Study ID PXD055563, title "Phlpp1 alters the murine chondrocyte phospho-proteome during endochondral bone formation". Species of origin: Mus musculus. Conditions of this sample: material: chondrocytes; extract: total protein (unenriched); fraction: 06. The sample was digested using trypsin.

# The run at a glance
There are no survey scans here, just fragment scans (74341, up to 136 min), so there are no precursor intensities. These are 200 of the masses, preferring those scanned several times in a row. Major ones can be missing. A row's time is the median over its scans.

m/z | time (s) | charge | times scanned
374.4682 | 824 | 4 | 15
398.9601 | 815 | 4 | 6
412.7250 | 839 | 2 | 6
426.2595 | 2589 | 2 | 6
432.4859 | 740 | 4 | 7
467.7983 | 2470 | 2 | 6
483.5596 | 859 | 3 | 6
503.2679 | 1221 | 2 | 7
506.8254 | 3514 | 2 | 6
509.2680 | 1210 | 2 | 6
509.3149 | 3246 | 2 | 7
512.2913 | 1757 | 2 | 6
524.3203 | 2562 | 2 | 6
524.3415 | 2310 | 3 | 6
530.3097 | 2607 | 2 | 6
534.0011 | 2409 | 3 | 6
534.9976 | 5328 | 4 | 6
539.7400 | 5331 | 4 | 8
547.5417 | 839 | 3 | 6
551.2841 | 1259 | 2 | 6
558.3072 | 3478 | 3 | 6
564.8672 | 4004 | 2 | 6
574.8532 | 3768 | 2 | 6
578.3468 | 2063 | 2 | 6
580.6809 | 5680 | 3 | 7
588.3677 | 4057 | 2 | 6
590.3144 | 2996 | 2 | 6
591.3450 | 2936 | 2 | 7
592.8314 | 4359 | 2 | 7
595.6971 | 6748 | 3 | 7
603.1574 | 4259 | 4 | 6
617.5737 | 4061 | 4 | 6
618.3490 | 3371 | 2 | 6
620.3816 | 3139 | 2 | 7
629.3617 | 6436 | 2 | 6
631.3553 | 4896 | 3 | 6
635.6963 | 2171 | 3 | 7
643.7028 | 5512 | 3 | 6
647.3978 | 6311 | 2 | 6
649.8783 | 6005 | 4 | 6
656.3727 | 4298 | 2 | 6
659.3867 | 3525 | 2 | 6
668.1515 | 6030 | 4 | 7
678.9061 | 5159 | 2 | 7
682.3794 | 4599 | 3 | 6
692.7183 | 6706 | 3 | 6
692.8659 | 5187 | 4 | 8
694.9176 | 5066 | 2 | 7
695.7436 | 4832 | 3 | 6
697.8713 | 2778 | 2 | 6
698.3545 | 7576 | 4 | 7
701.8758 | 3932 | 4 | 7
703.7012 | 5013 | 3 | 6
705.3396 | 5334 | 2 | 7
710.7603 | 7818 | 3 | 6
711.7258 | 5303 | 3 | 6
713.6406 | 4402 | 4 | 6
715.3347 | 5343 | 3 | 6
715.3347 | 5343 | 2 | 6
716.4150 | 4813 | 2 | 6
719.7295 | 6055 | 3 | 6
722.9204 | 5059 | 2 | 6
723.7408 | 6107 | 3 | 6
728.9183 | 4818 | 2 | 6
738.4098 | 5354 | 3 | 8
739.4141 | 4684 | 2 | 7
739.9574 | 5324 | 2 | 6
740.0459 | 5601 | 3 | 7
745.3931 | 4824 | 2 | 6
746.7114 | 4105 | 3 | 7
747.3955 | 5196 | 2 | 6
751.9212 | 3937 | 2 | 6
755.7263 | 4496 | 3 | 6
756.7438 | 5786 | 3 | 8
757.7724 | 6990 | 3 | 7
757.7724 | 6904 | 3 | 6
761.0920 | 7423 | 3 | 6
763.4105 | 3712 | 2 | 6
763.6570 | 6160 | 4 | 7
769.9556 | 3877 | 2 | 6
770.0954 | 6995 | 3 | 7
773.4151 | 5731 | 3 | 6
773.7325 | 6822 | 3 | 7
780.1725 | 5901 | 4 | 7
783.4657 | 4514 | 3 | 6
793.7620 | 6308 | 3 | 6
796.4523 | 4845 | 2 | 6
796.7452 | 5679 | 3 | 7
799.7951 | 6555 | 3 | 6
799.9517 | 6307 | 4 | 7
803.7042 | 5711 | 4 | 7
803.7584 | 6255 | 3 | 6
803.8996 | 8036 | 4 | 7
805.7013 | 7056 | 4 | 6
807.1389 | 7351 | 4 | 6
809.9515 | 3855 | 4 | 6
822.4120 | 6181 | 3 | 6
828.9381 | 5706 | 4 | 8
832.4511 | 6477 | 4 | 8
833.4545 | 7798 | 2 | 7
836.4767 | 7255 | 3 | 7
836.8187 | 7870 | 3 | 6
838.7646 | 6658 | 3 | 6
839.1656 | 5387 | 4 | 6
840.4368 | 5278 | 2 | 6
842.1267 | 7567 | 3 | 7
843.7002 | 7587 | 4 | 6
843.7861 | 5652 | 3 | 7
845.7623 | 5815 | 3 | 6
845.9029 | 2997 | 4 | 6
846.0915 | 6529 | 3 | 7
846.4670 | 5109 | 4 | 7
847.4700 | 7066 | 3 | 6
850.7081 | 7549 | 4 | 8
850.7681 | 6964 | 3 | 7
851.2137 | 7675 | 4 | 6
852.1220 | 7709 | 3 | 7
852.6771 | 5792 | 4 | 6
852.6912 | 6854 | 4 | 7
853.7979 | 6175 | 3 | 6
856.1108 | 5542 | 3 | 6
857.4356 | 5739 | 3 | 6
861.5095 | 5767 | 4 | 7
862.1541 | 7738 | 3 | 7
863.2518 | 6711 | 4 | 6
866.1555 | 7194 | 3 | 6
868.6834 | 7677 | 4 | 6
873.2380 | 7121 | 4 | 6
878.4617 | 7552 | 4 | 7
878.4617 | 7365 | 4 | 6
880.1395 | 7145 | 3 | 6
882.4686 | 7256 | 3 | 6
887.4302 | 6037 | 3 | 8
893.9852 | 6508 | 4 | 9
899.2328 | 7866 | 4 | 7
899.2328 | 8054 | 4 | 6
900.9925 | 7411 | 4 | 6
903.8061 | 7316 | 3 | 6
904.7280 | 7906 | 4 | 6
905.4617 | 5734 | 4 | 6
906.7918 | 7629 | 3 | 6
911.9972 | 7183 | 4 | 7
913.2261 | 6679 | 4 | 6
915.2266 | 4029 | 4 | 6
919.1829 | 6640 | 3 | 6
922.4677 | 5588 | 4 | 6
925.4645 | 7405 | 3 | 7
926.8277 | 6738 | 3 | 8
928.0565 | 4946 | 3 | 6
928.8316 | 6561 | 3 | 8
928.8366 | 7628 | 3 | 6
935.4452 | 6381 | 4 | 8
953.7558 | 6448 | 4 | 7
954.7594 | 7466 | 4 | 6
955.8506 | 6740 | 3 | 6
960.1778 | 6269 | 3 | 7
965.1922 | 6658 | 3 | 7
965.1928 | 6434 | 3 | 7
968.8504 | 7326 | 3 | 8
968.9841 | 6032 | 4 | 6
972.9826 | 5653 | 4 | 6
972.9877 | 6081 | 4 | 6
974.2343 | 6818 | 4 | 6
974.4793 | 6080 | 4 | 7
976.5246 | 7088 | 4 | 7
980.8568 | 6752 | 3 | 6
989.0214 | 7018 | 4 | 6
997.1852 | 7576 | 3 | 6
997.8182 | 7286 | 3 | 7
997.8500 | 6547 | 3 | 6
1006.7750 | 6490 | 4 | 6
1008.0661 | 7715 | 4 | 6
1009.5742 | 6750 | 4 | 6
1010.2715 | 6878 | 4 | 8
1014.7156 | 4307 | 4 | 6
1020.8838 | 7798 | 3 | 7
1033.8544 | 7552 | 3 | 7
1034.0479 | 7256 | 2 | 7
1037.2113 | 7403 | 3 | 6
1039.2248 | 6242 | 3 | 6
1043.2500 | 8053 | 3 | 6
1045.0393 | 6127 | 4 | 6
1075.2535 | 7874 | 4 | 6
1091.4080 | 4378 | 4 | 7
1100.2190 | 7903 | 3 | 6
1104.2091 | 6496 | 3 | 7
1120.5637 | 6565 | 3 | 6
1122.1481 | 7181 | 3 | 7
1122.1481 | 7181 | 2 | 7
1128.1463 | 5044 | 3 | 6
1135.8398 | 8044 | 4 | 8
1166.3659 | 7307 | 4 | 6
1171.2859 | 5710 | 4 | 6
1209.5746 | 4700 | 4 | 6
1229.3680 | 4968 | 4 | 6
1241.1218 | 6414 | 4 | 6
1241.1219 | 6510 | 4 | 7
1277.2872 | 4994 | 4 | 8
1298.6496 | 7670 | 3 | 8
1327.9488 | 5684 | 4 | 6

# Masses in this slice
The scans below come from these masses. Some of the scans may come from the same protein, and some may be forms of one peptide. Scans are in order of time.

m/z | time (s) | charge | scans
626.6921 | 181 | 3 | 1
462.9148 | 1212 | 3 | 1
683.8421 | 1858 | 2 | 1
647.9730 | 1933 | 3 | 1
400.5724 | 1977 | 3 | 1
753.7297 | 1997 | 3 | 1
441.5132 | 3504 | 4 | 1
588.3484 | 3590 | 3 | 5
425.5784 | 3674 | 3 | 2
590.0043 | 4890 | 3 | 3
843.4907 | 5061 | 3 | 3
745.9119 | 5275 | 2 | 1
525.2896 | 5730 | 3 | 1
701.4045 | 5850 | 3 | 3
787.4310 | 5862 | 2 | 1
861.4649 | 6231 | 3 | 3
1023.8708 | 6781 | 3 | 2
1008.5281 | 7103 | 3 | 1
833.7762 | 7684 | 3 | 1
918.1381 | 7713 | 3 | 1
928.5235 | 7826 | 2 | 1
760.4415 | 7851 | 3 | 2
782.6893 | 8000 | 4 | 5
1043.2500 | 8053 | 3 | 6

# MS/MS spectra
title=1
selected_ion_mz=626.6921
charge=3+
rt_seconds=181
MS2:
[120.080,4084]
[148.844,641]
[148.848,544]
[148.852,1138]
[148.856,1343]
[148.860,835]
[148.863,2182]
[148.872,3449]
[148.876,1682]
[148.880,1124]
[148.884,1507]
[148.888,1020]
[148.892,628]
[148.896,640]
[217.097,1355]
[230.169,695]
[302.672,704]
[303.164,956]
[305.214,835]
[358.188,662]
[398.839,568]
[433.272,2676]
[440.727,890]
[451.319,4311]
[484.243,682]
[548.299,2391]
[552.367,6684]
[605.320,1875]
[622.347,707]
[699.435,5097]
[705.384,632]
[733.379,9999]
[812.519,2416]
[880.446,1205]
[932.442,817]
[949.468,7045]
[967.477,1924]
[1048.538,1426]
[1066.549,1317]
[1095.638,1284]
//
Fragment assignments: [(451.32, "y1 +K(tmtpro)"), (552.37, "y2 +T"), (699.44, "y3 +F"), (812.52, "y4 +L"), (433.27, "b1 +(tmtpro)-Q"), (548.30, "b2 +D"), (605.32, "b3 +G"), (733.38, "b4 +Q"), (880.45, "b5 +F"), (967.48, "b6 +S"), (1066.55, "b7 +V"), (949.47, "b6-H2O"), (1048.54, "b7-H2O"), (705.38, "a4"), (120.08, "imm(F)"), (305.21, "intact tag")]
Ranked matches:
1) (tmtpro)-QDGQFSVLFTK(tmtpro) (99%)

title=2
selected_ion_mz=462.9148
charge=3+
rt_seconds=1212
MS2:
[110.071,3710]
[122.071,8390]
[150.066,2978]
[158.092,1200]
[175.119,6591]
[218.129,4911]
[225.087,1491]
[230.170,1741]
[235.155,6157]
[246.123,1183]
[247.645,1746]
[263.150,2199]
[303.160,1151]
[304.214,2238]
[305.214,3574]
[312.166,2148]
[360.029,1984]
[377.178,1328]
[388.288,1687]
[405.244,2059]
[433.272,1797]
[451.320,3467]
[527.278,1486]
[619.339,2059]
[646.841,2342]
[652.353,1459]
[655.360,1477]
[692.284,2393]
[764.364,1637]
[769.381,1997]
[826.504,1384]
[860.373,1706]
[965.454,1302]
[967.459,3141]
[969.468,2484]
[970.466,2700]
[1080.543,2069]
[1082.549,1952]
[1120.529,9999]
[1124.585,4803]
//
Fragment assignments: -
Ranked matches: not identified

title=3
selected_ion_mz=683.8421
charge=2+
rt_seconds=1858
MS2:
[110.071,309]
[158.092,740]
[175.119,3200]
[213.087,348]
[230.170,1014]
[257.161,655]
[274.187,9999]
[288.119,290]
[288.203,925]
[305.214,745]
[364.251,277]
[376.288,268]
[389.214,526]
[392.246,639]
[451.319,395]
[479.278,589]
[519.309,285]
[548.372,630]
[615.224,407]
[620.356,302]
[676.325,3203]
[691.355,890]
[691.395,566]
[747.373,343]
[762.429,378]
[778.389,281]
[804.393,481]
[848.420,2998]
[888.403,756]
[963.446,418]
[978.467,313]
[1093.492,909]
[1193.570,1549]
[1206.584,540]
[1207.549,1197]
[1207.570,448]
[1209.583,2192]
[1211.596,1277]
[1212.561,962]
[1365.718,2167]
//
Fragment assignments: [(175.12, "y1 +R"), (274.19, "y2 +V"), (389.21, "y3 +D"), (676.33, "y6 +SAE"), (888.40, "y8 +PD"), (392.25, "b1 +(tmtpro)-S"), (479.28, "b2 +S"), (691.36, "b4 +PD"), (778.39, "b5 +S"), (978.47, "b7 +AE"), (1093.49, "b8 +D"), (158.09, "y1-NH3"), (257.16, "y2-NH3"), (364.25, "a1"), (213.09, "internal PD"), (288.12, "internal SAE"), (615.22, "internal PDSAED"), (305.21, "intact tag")]
Ranked matches:
1) (tmtpro)-SSPDSAEDVR (99%)

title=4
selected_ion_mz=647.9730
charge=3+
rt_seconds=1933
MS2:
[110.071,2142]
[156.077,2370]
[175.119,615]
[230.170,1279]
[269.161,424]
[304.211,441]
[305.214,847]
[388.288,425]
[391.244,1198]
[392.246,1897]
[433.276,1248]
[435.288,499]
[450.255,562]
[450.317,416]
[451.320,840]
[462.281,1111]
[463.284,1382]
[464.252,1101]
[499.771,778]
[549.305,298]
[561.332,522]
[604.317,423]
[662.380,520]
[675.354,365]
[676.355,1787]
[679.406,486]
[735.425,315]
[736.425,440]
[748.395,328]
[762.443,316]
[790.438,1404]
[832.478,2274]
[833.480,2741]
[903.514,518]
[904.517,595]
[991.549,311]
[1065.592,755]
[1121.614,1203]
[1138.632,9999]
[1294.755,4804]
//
Fragment assignments: [(156.08, "y1 +H"), (269.16, "y2 +I"), (433.28, "b1 +(tmtpro)-Q"), (561.33, "b2 +Q"), (662.38, "b3 +T"), (790.44, "b4 +Q"), (464.25, "b5^2+ +H"), (499.77, "b6^2+ +A"), (549.31, "b7^2+ +V"), (762.44, "a4"), (110.07, "imm(H)"), (305.21, "intact tag")]
Ranked matches:
1) (tmtpro)-QQTQHAVEGDC(cam)DIH (99%)

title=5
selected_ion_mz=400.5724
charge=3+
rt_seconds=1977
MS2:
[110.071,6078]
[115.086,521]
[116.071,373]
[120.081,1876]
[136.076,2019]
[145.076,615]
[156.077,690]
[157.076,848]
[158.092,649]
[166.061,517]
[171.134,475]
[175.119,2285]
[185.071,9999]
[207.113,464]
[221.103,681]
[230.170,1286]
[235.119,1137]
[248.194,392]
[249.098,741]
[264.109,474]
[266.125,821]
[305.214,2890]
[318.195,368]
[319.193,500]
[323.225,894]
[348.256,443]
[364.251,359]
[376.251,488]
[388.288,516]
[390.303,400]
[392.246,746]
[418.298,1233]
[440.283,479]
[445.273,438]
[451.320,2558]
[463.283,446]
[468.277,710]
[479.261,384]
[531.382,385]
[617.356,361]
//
Fragment assignments: -
Ranked matches: no reliable match

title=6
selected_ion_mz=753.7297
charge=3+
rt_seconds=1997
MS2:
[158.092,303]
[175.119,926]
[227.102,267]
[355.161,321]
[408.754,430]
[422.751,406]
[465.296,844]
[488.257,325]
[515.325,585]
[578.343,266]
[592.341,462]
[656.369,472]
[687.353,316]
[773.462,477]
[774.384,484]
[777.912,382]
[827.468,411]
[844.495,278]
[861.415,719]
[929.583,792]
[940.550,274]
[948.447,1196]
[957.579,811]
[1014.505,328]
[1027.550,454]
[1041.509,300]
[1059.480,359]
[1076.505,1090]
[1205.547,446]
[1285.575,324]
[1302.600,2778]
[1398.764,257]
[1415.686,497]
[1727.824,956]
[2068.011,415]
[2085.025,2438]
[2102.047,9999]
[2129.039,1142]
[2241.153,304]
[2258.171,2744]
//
Fragment assignments: [(175.12, "y1 +R"), (488.26, "y4 +QNA"), (687.35, "y6 +AQ"), (774.38, "y7 +S"), (861.42, "y8 +S"), (948.45, "y9 +S"), (1076.51, "y10 +Q"), (1205.55, "y11 +E"), (1302.60, "y12 +P"), (1415.69, "y13 +L"), (1727.82, "y16 +PSQ"), (844.50, "b5"), (422.75, "b5^2+"), (957.58, "b6 +L"), (592.34, "b8^2+ +PE"), (656.37, "b9^2+ +Q"), (1398.76, "b10 +S"), (158.09, "y1-NH3"), (1059.48, "y10-NH3"), (1285.58, "y12-NH3"), (515.33, "b2-NH3"), (827.47, "b5-NH3"), (940.55, "b6-NH3"), (777.91, "b12-H2O^2+"), (929.58, "a6"), (227.10, "internal PE"), (355.16, "internal PEQ")]
Ranked matches:
1) (tmtpro)-ARPSQLPEQSSSAQQNAR (99%)

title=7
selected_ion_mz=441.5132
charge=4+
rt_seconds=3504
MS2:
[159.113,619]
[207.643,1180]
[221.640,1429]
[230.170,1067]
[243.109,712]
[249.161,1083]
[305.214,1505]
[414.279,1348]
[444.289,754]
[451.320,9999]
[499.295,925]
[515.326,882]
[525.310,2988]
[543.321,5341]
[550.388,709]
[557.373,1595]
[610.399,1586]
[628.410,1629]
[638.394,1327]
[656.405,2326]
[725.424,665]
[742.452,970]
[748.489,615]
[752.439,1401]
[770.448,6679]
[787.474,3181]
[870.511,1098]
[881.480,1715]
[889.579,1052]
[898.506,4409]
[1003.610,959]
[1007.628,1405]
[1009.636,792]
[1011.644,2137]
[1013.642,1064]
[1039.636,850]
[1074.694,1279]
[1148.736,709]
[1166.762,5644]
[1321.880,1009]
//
Fragment assignments: [(451.32, "y1 +K(tmtpro)"), (550.39, "y2 +V"), (221.64, "b1^2+ +(tmtpro)-H"), (543.32, "b2 +T"), (656.41, "b3 +L"), (770.45, "b4 +N"), (898.51, "b5 +Q"), (525.31, "b2-H2O"), (638.39, "b3-H2O"), (881.48, "b5-NH3"), (414.28, "a1"), (515.33, "a2"), (628.41, "a3"), (742.45, "a4"), (870.51, "a5"), (243.11, "internal NQ"), (305.21, "intact tag")]
Ranked matches:
1) (tmtpro)-HTLNQIDSVK(tmtpro) (99%)

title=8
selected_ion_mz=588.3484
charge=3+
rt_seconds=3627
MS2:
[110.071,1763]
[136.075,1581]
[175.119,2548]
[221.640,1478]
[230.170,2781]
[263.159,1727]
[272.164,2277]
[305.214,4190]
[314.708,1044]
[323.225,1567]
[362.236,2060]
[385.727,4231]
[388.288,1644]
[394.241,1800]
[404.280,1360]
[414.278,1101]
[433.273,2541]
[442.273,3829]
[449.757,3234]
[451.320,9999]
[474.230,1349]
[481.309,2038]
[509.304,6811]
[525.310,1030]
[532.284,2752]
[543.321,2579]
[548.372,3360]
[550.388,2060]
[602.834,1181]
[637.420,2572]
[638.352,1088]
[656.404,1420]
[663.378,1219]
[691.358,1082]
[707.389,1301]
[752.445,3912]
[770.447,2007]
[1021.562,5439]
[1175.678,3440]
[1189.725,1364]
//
Same neutral mass as scan 7, in a different charge state, but 2 min later. Shared peaks include scan 7's b1^2+, b2, b3, b4, y1 and y2.
Fragment assignments: [(451.32, "y1 +K(tmtpro)"), (550.39, "y2 +V"), (637.42, "y3 +S"), (752.45, "y4 +D"), (433.27, "y5^2+ +I"), (442.27, "b1 +(tmtpro)-H"), (221.64, "b1^2+"), (543.32, "b2 +T"), (272.16, "b2^2+"), (656.40, "b3 +L"), (770.45, "b4 +N"), (385.73, "b4^2+"), (449.76, "b5^2+ +Q"), (525.31, "b2-H2O"), (263.16, "b2-H2O^2+"), (414.28, "a1"), (110.07, "imm(H)"), (305.21, "intact tag")]
Ranked matches:
1) (tmtpro)-HTLNQIDSVK(tmtpro) (99%)

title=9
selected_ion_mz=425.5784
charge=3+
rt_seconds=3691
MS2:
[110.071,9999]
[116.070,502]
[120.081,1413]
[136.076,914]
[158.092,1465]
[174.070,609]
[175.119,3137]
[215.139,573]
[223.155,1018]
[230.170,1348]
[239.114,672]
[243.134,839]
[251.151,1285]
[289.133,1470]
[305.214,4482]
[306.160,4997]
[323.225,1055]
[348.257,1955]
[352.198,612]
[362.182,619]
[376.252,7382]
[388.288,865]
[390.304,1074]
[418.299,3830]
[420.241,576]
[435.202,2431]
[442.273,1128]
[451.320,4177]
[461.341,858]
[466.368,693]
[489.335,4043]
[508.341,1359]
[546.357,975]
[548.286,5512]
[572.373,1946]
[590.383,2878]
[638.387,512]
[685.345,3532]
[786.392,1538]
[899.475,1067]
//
Fragment assignments: [(175.12, "y1 +R"), (306.16, "y2 +M"), (435.20, "y3 +E"), (548.29, "y4 +L"), (685.35, "y5 +H"), (786.39, "y6 +T"), (899.48, "y7 +L"), (376.25, "b1 +(tmtpro)-A"), (489.34, "b2 +L"), (590.38, "b3 +T"), (158.09, "y1-NH3"), (289.13, "y2-NH3"), (572.37, "b3-H2O"), (348.26, "a1"), (461.34, "a2"), (215.14, "internal LT"), (223.16, "internal HL-CO"), (239.11, "internal TH"), (243.13, "internal LE"), (251.15, "internal HL"), (352.20, "internal LTH"), (110.07, "imm(H)"), (305.21, "intact tag")]
Ranked matches:
1) (tmtpro)-ALTHLEMR (99%)

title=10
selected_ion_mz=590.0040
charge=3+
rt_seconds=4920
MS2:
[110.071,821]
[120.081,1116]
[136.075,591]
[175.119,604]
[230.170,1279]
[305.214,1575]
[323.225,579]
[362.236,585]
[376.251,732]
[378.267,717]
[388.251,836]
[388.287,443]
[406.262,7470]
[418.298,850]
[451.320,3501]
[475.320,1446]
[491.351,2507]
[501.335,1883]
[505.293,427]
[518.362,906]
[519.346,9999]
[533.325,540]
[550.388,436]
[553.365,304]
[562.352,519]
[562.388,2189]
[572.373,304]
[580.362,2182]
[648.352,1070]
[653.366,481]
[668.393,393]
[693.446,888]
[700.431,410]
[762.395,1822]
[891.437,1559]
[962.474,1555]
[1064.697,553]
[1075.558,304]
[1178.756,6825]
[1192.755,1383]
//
Fragment assignments: [(451.32, "y1 +K(tmtpro)"), (580.36, "y2 +E"), (693.45, "y3 +I"), (418.30, "b1 +(tmtpro)-L"), (533.33, "b2 +D"), (648.35, "b3 +D"), (762.40, "b4 +N"), (891.44, "b5 +E"), (962.47, "b6 +A"), (1075.56, "b7 +L"), (562.35, "y2-H2O"), (305.21, "intact tag")]
Ranked matches:
1) (tmtpro)-LDDNEALIEK(tmtpro) (99%)

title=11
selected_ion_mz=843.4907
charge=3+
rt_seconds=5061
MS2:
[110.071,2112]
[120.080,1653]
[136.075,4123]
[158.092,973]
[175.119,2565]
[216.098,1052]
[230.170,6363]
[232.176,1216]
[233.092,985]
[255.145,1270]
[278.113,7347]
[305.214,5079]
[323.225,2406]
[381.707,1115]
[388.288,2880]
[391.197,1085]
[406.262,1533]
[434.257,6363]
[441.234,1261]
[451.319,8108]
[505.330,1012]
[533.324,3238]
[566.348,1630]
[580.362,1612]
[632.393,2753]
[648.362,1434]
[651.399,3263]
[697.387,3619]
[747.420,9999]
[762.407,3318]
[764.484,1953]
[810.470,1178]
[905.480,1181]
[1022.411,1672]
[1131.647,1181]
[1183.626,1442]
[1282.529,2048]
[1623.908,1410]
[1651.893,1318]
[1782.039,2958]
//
Fragment assignments: [(451.32, "y1 +K(tmtpro)"), (580.36, "y2 +E"), (651.40, "y3 +A"), (764.48, "y4 +L"), (1782.04, "y10"), (434.26, "b1 +(tmtpro)-E"), (533.32, "b2 +V"), (632.39, "b3 +V"), (747.42, "b4 +D"), (1651.89, "b9"), (406.26, "a1"), (505.33, "a2"), (1623.91, "a9"), (905.48, "internal PTK(tmtpro)C(cam)N"), (305.21, "intact tag")]
Ranked matches:
1) (tmtpro)-EVVDPTK(tmtpro)C(cam)NLLAEK(tmtpro) (99%)

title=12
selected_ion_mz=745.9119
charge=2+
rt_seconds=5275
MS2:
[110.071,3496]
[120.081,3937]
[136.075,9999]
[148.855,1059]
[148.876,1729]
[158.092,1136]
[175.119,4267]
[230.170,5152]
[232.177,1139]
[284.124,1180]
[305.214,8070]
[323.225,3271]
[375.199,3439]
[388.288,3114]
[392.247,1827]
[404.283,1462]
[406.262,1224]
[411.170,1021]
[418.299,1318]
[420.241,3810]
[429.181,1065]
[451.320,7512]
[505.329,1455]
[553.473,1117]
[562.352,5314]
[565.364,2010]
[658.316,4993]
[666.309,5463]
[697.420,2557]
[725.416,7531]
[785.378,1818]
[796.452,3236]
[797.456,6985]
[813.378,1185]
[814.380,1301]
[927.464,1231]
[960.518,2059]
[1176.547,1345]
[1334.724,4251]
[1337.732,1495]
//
Fragment assignments: [(451.32, "y1 +K(tmtpro)"), (565.36, "y2 +N"), (420.24, "b1 +(tmtpro)-D"), (666.31, "b3 +MD"), (813.38, "b4 +F"), (392.25, "a1"), (785.38, "a4"), (120.08, "imm(F)"), (305.21, "intact tag")]
Ranked matches:
1) (tmtpro)-DMDFLNK(tmtpro) (99%)
Likely also present: (tmtpro)-SLGYAYVNFQQPADAER (3+), giving y1 175.12, y3 375.20, b2 505.33, b3 562.35, y6 658.32, b4 725.42, b5 796.45

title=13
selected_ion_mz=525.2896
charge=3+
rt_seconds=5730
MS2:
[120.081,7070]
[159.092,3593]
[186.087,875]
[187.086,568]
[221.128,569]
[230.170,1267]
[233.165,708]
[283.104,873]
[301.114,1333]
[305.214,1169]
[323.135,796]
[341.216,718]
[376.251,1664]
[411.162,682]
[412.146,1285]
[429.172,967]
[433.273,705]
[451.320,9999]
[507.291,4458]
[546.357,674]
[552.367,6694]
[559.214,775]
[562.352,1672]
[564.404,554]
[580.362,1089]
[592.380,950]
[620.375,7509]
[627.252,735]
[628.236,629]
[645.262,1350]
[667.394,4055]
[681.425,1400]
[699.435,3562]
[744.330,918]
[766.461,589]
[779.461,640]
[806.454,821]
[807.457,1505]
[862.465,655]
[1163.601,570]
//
Relative to scan 1, this peptide measures about 304.21 Da lighter. Shared peaks include that scan's y1, y2 and y3. Moved by the same mass: that scan's b3 to 301.11, b4 to 429.17.
Fragment assignments: [(451.32, "y1 +K(tmtpro)"), (552.37, "y2 +T"), (699.44, "y3 +F"), (301.11, "b3 +QDG"), (429.17, "b4 +Q"), (681.43, "y3-H2O"), (341.22, "y3-H2O^2+"), (283.10, "b3-H2O"), (411.16, "b4-H2O"), (412.15, "b4-NH3"), (559.21, "b5-NH3"), (645.26, "b6-H2O"), (744.33, "b7-H2O"), (186.09, "internal GQ"), (120.08, "imm(F)"), (305.21, "intact tag")]
Ranked matches:
1) QDGQFSVLFTK(tmtpro) (99%)

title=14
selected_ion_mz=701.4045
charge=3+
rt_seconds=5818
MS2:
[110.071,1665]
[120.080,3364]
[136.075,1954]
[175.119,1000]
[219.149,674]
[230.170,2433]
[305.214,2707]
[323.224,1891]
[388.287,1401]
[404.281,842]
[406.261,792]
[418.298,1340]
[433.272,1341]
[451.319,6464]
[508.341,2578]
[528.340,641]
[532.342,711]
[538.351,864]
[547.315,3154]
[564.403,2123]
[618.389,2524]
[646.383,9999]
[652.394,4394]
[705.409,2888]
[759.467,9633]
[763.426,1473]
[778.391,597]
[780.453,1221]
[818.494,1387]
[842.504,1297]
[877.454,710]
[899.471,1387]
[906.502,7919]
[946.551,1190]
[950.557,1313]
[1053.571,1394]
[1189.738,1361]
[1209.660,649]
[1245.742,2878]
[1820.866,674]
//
Fragment assignments: [(451.32, "y1 +K(tmtpro)"), (508.34, "y2 +G"), (652.39, "y4 +GS"), (780.45, "y5 +Q"), (950.56, "y7 +GL"), (433.27, "b1 +(tmtpro)-Q"), (547.32, "b2 +N"), (646.38, "b3 +V"), (759.47, "b4 +I"), (906.50, "b5 +M(ox)"), (1053.57, "b6 +F"), (1209.66, "b8 +VG"), (763.43, "y5-NH3"), (842.50, "b5-CH4SO"), (618.39, "a3"), (120.08, "imm(F)"), (305.21, "intact tag")]
Ranked matches:
1) (tmtpro)-QNVIM(ox)FVGLQGSGK(tmtpro) (99%)

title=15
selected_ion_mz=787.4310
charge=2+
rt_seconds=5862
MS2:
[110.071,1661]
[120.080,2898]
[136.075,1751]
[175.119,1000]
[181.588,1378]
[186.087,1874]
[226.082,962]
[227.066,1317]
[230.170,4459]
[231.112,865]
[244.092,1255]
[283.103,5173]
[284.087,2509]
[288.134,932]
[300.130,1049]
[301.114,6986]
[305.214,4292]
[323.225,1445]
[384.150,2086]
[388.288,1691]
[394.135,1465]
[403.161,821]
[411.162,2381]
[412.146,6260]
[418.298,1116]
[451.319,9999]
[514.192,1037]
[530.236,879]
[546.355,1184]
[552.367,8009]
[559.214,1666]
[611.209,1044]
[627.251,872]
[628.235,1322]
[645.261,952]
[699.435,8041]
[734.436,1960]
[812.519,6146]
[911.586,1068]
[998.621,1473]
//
The same neutral mass as scan 13, at another charge, but 2 min later. Shared peaks include that scan's b3, y1, y2 and y3.
Fragment assignments: [(451.32, "y1 +K(tmtpro)"), (552.37, "y2 +T"), (699.44, "y3 +F"), (812.52, "y4 +L"), (911.59, "y5 +V"), (998.62, "y6 +S"), (244.09, "b2 +QD"), (301.11, "b3 +G"), (226.08, "b2-H2O"), (227.07, "b2-NH3"), (283.10, "b3-H2O"), (284.09, "b3-NH3"), (411.16, "b4-H2O"), (412.15, "b4-NH3"), (559.21, "b5-NH3"), (645.26, "b6-H2O"), (186.09, "internal GQ"), (120.08, "imm(F)"), (305.21, "intact tag")]
Ranked matches:
1) QDGQFSVLFTK(tmtpro) (99%)

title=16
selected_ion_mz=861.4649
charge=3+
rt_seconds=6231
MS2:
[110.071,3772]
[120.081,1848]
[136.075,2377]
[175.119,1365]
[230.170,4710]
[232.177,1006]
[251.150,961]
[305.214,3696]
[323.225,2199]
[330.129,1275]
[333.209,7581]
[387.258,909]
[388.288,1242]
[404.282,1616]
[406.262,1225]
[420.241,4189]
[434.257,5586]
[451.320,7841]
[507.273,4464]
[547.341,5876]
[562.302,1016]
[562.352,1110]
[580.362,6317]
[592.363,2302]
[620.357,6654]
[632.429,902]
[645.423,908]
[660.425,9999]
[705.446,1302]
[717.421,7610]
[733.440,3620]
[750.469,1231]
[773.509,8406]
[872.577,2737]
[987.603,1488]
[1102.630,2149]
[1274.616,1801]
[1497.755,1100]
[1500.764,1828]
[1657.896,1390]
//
Fragment assignments: [(451.32, "y1 +K(tmtpro)"), (580.36, "y2 +E"), (717.42, "y3 +H"), (434.26, "b1 +(tmtpro)-E"), (547.34, "b2 +I"), (660.43, "b3 +I"), (773.51, "b4 +L"), (872.58, "b5 +V"), (987.60, "b6 +D"), (1102.63, "b7 +D"), (562.35, "y2-H2O"), (406.26, "a1"), (632.43, "a3"), (251.15, "internal LH"), (330.13, "internal VDD"), (110.07, "imm(H)"), (136.08, "imm(Y)"), (305.21, "intact tag")]
Ranked matches:
1) (tmtpro)-EIILVDDASVDDYLHEK(tmtpro) (99%)

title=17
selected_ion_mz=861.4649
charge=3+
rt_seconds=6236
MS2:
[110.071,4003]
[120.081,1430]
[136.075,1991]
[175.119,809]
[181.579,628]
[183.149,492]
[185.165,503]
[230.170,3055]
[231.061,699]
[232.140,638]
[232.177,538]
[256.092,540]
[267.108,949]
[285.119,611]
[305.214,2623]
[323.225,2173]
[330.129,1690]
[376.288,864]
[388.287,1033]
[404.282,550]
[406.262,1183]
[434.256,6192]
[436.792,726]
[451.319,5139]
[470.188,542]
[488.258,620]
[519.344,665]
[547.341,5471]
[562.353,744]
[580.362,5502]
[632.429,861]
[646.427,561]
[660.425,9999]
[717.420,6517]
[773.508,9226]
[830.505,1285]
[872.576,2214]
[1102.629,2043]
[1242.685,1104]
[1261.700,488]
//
Same precursor as scan 16 and at about the same time. Shared peaks include that scan's b2, b3, b4, b5, b7, y1, y2 and y3.
Fragment assignments: [(451.32, "y1 +K(tmtpro)"), (580.36, "y2 +E"), (717.42, "y3 +H"), (830.51, "y4 +L"), (434.26, "b1 +(tmtpro)-E"), (547.34, "b2 +I"), (660.43, "b3 +I"), (773.51, "b4 +L"), (872.58, "b5 +V"), (1102.63, "b7 +DD"), (562.35, "y2-H2O"), (1242.69, "b9-H2O"), (406.26, "a1"), (519.34, "a2"), (632.43, "a3"), (231.06, "internal DD"), (267.11, "internal HE"), (330.13, "internal VDD"), (110.07, "imm(H)"), (136.08, "imm(Y)"), (305.21, "intact tag")]
Ranked matches:
1) (tmtpro)-EIILVDDASVDDYLHEK(tmtpro) (99%)

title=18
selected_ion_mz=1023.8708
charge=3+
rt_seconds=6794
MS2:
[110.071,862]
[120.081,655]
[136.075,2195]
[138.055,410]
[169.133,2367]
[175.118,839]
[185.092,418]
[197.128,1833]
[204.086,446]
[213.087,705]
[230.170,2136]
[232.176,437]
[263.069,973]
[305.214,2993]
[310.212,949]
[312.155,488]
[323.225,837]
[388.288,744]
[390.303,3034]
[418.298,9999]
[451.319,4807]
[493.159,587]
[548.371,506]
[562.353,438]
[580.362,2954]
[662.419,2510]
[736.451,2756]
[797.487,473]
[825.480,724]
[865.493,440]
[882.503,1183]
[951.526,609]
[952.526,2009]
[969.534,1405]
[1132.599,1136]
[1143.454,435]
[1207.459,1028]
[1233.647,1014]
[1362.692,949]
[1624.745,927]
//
Fragment assignments: [(451.32, "y1 +K(tmtpro)"), (580.36, "y2 +E"), (736.45, "y4 +GV"), (865.49, "y5 +E"), (952.53, "y6 +S"), (418.30, "b1 +(tmtpro)-I"), (662.42, "b3 +PF"), (825.48, "b4 +Y"), (882.50, "b5 +G"), (969.53, "b6 +S"), (1132.60, "b7 +Y"), (1233.65, "b8 +T"), (1362.69, "b9 +E"), (1624.75, "b11 +M(ox)D"), (562.35, "y2-H2O"), (951.53, "b6-H2O"), (390.30, "a1"), (797.49, "a4"), (169.13, "internal PV-CO"), (185.09, "internal DP-CO"), (197.13, "internal PV"), (213.09, "internal DP"), (263.07, "internal M(ox)D"), (310.21, "internal PVI"), (312.16, "internal DPV"), (493.16, "internal TEM(ox)D"), (120.08, "imm(F)"), (136.08, "imm(Y)"), (305.21, "intact tag")]
Ranked matches:
1) (tmtpro)-IPFYGSYTEM(ox)DPVIIASEGVEK(tmtpro) (99%)

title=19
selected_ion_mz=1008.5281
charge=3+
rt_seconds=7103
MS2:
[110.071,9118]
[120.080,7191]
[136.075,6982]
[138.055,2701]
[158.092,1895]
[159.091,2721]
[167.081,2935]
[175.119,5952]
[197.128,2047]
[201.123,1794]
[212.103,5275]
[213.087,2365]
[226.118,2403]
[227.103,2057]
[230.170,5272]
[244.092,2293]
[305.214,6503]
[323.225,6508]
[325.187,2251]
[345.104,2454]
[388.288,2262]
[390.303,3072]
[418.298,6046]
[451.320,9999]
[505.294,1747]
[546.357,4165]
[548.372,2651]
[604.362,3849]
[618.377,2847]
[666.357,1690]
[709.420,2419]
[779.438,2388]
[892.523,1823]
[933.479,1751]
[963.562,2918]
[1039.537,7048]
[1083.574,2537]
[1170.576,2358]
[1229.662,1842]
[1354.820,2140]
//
Fragment assignments: [(175.12, "y1 +R"), (666.36, "y6"), (779.44, "y7 +I"), (892.52, "y8 +L"), (963.56, "y9 +A"), (1229.66, "y11 +EH"), (418.30, "b1 +(tmtpro)-L"), (546.36, "b2 +Q"), (709.42, "b3 +Y"), (1039.54, "b6 +SQD"), (1170.58, "b7 +M"), (158.09, "y1-NH3"), (390.30, "a1"), (212.10, "internal PN"), (244.09, "internal QD"), (325.19, "internal PNL"), (110.07, "imm(H)"), (136.08, "imm(Y)"), (305.21, "intact tag")]
Ranked matches:
1) (tmtpro)-LQYSQDMPNLLADEHALIASYVAR as its M+1 isotope (90%)

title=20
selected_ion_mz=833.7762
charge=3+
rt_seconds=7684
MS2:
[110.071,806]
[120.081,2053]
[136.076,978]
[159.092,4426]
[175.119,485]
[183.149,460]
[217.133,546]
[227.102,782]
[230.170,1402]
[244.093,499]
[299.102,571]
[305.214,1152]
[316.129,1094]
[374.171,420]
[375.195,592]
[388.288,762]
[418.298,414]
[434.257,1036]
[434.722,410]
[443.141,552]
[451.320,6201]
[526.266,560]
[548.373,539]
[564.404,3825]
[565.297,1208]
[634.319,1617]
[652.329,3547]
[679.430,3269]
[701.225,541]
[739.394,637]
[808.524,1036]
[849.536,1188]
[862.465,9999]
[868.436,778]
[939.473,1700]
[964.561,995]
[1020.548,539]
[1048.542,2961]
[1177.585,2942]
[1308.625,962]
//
Fragment assignments: [(451.32, "y1 +K(tmtpro)"), (564.40, "y2 +L"), (679.43, "y3 +D"), (849.54, "y5 +GI"), (964.56, "y6 +D"), (434.26, "b1 +(tmtpro)-E"), (565.30, "b2 +M"), (652.33, "b3 +S"), (862.47, "b5 +PL"), (1048.54, "b6 +W"), (1177.59, "b7 +E"), (1308.63, "b8 +M"), (634.32, "b3-H2O"), (1020.55, "a6"), (244.09, "internal QD"), (316.13, "internal WE"), (526.27, "internal PLWE"), (159.09, "imm(W)"), (305.21, "intact tag")]
Ranked matches:
1) (tmtpro)-EMSPLWEMVQDGIDLK(tmtpro) (99%)

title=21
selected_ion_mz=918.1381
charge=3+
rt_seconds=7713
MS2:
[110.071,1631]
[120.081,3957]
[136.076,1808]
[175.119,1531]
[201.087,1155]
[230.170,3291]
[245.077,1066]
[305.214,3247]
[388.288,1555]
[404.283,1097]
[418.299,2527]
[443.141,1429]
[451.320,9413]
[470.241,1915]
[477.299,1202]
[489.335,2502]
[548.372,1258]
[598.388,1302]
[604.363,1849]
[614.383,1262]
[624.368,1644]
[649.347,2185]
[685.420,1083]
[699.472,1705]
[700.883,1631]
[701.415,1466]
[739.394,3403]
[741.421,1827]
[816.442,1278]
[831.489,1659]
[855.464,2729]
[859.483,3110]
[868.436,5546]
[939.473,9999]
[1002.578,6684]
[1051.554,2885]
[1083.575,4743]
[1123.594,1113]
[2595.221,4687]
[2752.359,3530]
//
Fragment assignments: -
Ranked matches: no peptide assigned

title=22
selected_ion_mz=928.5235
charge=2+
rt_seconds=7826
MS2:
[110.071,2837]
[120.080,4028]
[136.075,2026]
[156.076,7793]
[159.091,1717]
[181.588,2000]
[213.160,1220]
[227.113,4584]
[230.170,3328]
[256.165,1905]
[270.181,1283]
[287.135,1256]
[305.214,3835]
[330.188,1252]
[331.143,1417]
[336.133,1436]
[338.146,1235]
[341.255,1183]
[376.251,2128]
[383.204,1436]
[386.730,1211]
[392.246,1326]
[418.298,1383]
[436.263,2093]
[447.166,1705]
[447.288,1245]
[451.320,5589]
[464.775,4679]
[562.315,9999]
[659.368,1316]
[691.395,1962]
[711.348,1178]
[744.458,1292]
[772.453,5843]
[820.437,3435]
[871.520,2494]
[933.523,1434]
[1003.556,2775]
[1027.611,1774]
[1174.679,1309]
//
Fragment assignments: [(156.08, "y1 +H"), (227.11, "y2 +A"), (383.20, "y4 +GV"), (376.25, "b1 +(tmtpro)-A"), (447.29, "b2 +A"), (562.32, "b3 +D"), (659.37, "b4 +P"), (772.45, "b5 +L"), (871.52, "b6 +V"), (1027.61, "b8 +GV"), (1174.68, "b9 +F"), (744.46, "a5"), (213.16, "internal LV"), (256.17, "internal VGV"), (270.18, "internal LVG"), (110.07, "imm(H)"), (120.08, "imm(F)"), (159.09, "imm(W)"), (305.21, "intact tag")]
Ranked matches:
1) (tmtpro)-AADPLVGVFLWGVAH (99%)

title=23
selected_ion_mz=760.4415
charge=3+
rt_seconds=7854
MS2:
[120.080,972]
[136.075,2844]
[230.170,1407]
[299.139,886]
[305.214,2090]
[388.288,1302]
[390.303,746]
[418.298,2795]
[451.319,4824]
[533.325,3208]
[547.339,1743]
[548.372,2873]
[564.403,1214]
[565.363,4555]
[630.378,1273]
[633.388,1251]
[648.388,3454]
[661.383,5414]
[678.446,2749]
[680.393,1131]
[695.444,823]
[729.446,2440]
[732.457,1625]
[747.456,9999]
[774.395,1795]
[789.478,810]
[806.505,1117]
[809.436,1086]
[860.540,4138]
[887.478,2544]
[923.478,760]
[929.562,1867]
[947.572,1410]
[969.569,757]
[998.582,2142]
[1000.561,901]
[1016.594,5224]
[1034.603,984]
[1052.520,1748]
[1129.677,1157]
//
Fragment assignments: [(451.32, "y1 +K(tmtpro)"), (565.36, "y2 +N"), (678.45, "y3 +L"), (806.51, "y4 +Q"), (969.57, "y5 +Y"), (418.30, "b1 +(tmtpro)-L"), (547.34, "b2 +E"), (648.39, "b3 +T"), (747.46, "b4 +V"), (860.54, "b5 +I"), (947.57, "b6 +S"), (1034.60, "b7 +S"), (789.48, "y4-NH3"), (630.38, "b3-H2O"), (729.45, "b4-H2O"), (929.56, "b6-H2O"), (1016.59, "b7-H2O"), (1129.68, "b8-H2O"), (390.30, "a1"), (136.08, "imm(Y)"), (305.21, "intact tag")]
Ranked matches:
1) (tmtpro)-LETVISSIYYQLNK(tmtpro) (99%)

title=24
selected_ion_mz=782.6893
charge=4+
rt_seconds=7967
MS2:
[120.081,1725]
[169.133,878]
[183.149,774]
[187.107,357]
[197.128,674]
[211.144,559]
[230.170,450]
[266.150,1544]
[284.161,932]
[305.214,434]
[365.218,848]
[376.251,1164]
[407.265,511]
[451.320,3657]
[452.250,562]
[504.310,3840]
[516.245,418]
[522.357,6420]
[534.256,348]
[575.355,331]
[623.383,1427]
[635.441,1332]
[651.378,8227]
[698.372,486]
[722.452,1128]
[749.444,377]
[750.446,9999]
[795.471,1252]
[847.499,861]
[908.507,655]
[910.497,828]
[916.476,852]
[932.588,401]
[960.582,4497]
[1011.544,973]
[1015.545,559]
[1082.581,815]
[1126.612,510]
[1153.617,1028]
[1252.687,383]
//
Fragment assignments: [(451.32, "y1 +K(tmtpro)"), (522.36, "y2 +A"), (635.44, "y3 +I"), (795.47, "y4 +C(cam)"), (910.50, "y5 +D"), (1011.54, "y6 +T"), (1082.58, "y7 +A"), (1153.62, "y8 +A"), (1252.69, "y9 +V"), (376.25, "b1 +(tmtpro)-A"), (504.31, "b2 +Q"), (651.38, "b3 +F"), (750.45, "b4 +V"), (847.50, "b5 +P"), (960.58, "b6 +L"), (623.38, "a3"), (722.45, "a4"), (932.59, "a6"), (169.13, "internal VP-CO"), (183.15, "internal PL-CO"), (187.11, "internal VS"), (197.13, "internal VP"), (211.14, "internal PL"), (266.15, "internal PVS-H2O"), (284.16, "internal PVS"), (407.27, "internal VPLP"), (120.08, "imm(F)"), (305.21, "intact tag")]
Ranked matches:
1) (tmtpro)-AQFVPLPVSVSVEFAVAATDC(cam)IAK(tmtpro) (99%)

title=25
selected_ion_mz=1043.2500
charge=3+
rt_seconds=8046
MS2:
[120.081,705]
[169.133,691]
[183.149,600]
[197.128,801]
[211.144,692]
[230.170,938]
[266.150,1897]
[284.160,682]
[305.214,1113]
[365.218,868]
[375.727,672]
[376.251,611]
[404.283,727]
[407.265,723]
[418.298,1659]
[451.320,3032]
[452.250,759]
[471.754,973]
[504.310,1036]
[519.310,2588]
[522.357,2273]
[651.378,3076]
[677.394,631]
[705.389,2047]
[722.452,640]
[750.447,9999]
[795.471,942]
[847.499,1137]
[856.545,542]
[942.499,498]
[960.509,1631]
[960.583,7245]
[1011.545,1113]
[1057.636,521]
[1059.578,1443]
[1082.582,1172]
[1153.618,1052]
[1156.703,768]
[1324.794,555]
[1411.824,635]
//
Same neutral mass as scan 24, at another charge. Shared peaks include that scan's b5, b6, y1, y2, y4, y6, y7 and y8.
Fragment assignments: [(451.32, "y1 +K(tmtpro)"), (522.36, "y2 +A"), (795.47, "y4 +C(cam)I"), (1011.55, "y6 +TD"), (1082.58, "y7 +A"), (1153.62, "y8 +A"), (376.25, "b1 +(tmtpro)-A"), (504.31, "b2 +Q"), (651.38, "b3 +F"), (750.45, "b4 +V"), (847.50, "b5 +P"), (960.58, "b6 +L"), (1057.64, "b7 +P"), (1156.70, "b8 +V"), (1324.79, "b10-H2O"), (1411.82, "b11-H2O"), (722.45, "a4"), (169.13, "internal VP-CO"), (183.15, "internal PL-CO"), (197.13, "internal VP"), (211.14, "internal PL"), (266.15, "internal PVS-H2O"), (284.16, "internal PVS"), (407.27, "internal VPLP"), (120.08, "imm(F)"), (305.21, "intact tag")]
Ranked matches:
1) (tmtpro)-AQFVPLPVSVSVEFAVAATDC(cam)IAK(tmtpro) (99%)

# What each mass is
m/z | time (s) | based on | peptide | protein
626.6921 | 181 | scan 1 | (tmtpro)-QDGQFSVLFTK(tmtpro) | AHSG of Bos taurus, a contaminant
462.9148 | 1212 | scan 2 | unknown | -
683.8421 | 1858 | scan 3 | (tmtpro)-SSPDSAEDVR | AHSG of Bos taurus, a contaminant
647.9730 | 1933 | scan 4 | (tmtpro)-QQTQHAVEGDC(cam)DIH | AHSG of Bos taurus, a contaminant
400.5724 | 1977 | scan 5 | unknown | -
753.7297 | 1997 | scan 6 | (tmtpro)-ARPSQLPEQSSSAQQNAR | a variant or close relative of Kif2a
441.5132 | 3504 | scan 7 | (tmtpro)-HTLNQIDSVK(tmtpro) | AHSG of Bos taurus, a contaminant
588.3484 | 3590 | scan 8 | (tmtpro)-HTLNQIDSVK(tmtpro) | AHSG of Bos taurus, a contaminant
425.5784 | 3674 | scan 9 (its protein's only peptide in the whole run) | (tmtpro)-ALTHLEMR | Mta2 (rests on one peptide)
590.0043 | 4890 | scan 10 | (tmtpro)-LDDNEALIEK(tmtpro) | Srp54
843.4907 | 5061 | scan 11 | (tmtpro)-EVVDPTK(tmtpro)C(cam)NLLAEK(tmtpro) | AHSG of Bos taurus, a contaminant
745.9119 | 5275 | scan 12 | (tmtpro)-DMDFLNK(tmtpro) | Pip4k2c
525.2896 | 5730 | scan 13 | QDGQFSVLFTK(tmtpro) | AHSG of Bos taurus, a contaminant
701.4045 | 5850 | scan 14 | (tmtpro)-QNVIM(ox)FVGLQGSGK(tmtpro) | Srp54
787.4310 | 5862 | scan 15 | QDGQFSVLFTK(tmtpro) | AHSG of Bos taurus, a contaminant
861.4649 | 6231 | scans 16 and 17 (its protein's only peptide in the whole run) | (tmtpro)-EIILVDDASVDDYLHEK(tmtpro) | Galnt3 (rests on one peptide)
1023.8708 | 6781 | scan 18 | (tmtpro)-IPFYGSYTEM(ox)DPVIIASEGVEK(tmtpro) | Srp54
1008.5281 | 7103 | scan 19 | (tmtpro)-LQYSQDMPNLLADEHALIASYVAR as its M+1 isotope | Dtnb
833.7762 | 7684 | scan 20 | (tmtpro)-EMSPLWEMVQDGIDLK(tmtpro) | Nfs1
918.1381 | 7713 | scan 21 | unknown | -
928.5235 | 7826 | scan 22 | (tmtpro)-AADPLVGVFLWGVAH | Pip4k2c
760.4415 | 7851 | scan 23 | (tmtpro)-LETVISSIYYQLNK(tmtpro) | Dtnb
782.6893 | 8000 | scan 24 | (tmtpro)-AQFVPLPVSVSVEFAVAATDC(cam)IAK(tmtpro) | AHSG of Bos taurus, a contaminant
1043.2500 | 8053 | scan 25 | (tmtpro)-AQFVPLPVSVSVEFAVAATDC(cam)IAK(tmtpro) | AHSG of Bos taurus, a contaminant

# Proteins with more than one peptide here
- Scans 1, 3, 4, 7, 8, 11, 13, 15, 24 and 25: 6 peptides of Alpha-2-HS-glycoprotein (AHSG, P12763, Bos taurus), a common contaminant. These scans cover residues 58-67, 104-117, 121-131, 134-143 and 188-225 of its 359 residues.
- Scans 10, 14 and 18: 3 peptides of Signal recognition particle subunit SRP54 (Srp54, P14576). These scans cover residues 101-114, 157-178 and 312-321 of its 504 residues.
- Scans 12 and 22: 2 peptides of Phosphatidylinositol 5-phosphate 4-kinase type-2 gamma (Pip4k2c, Q91XU3). These scans cover residues 43-57 and 242-248 of its 421 residues.
- Scans 19 and 23: 2 peptides of Dystrobrevin beta (Dtnb, O70585). These scans cover residues 81-94 and 361-384 of its 659 residues.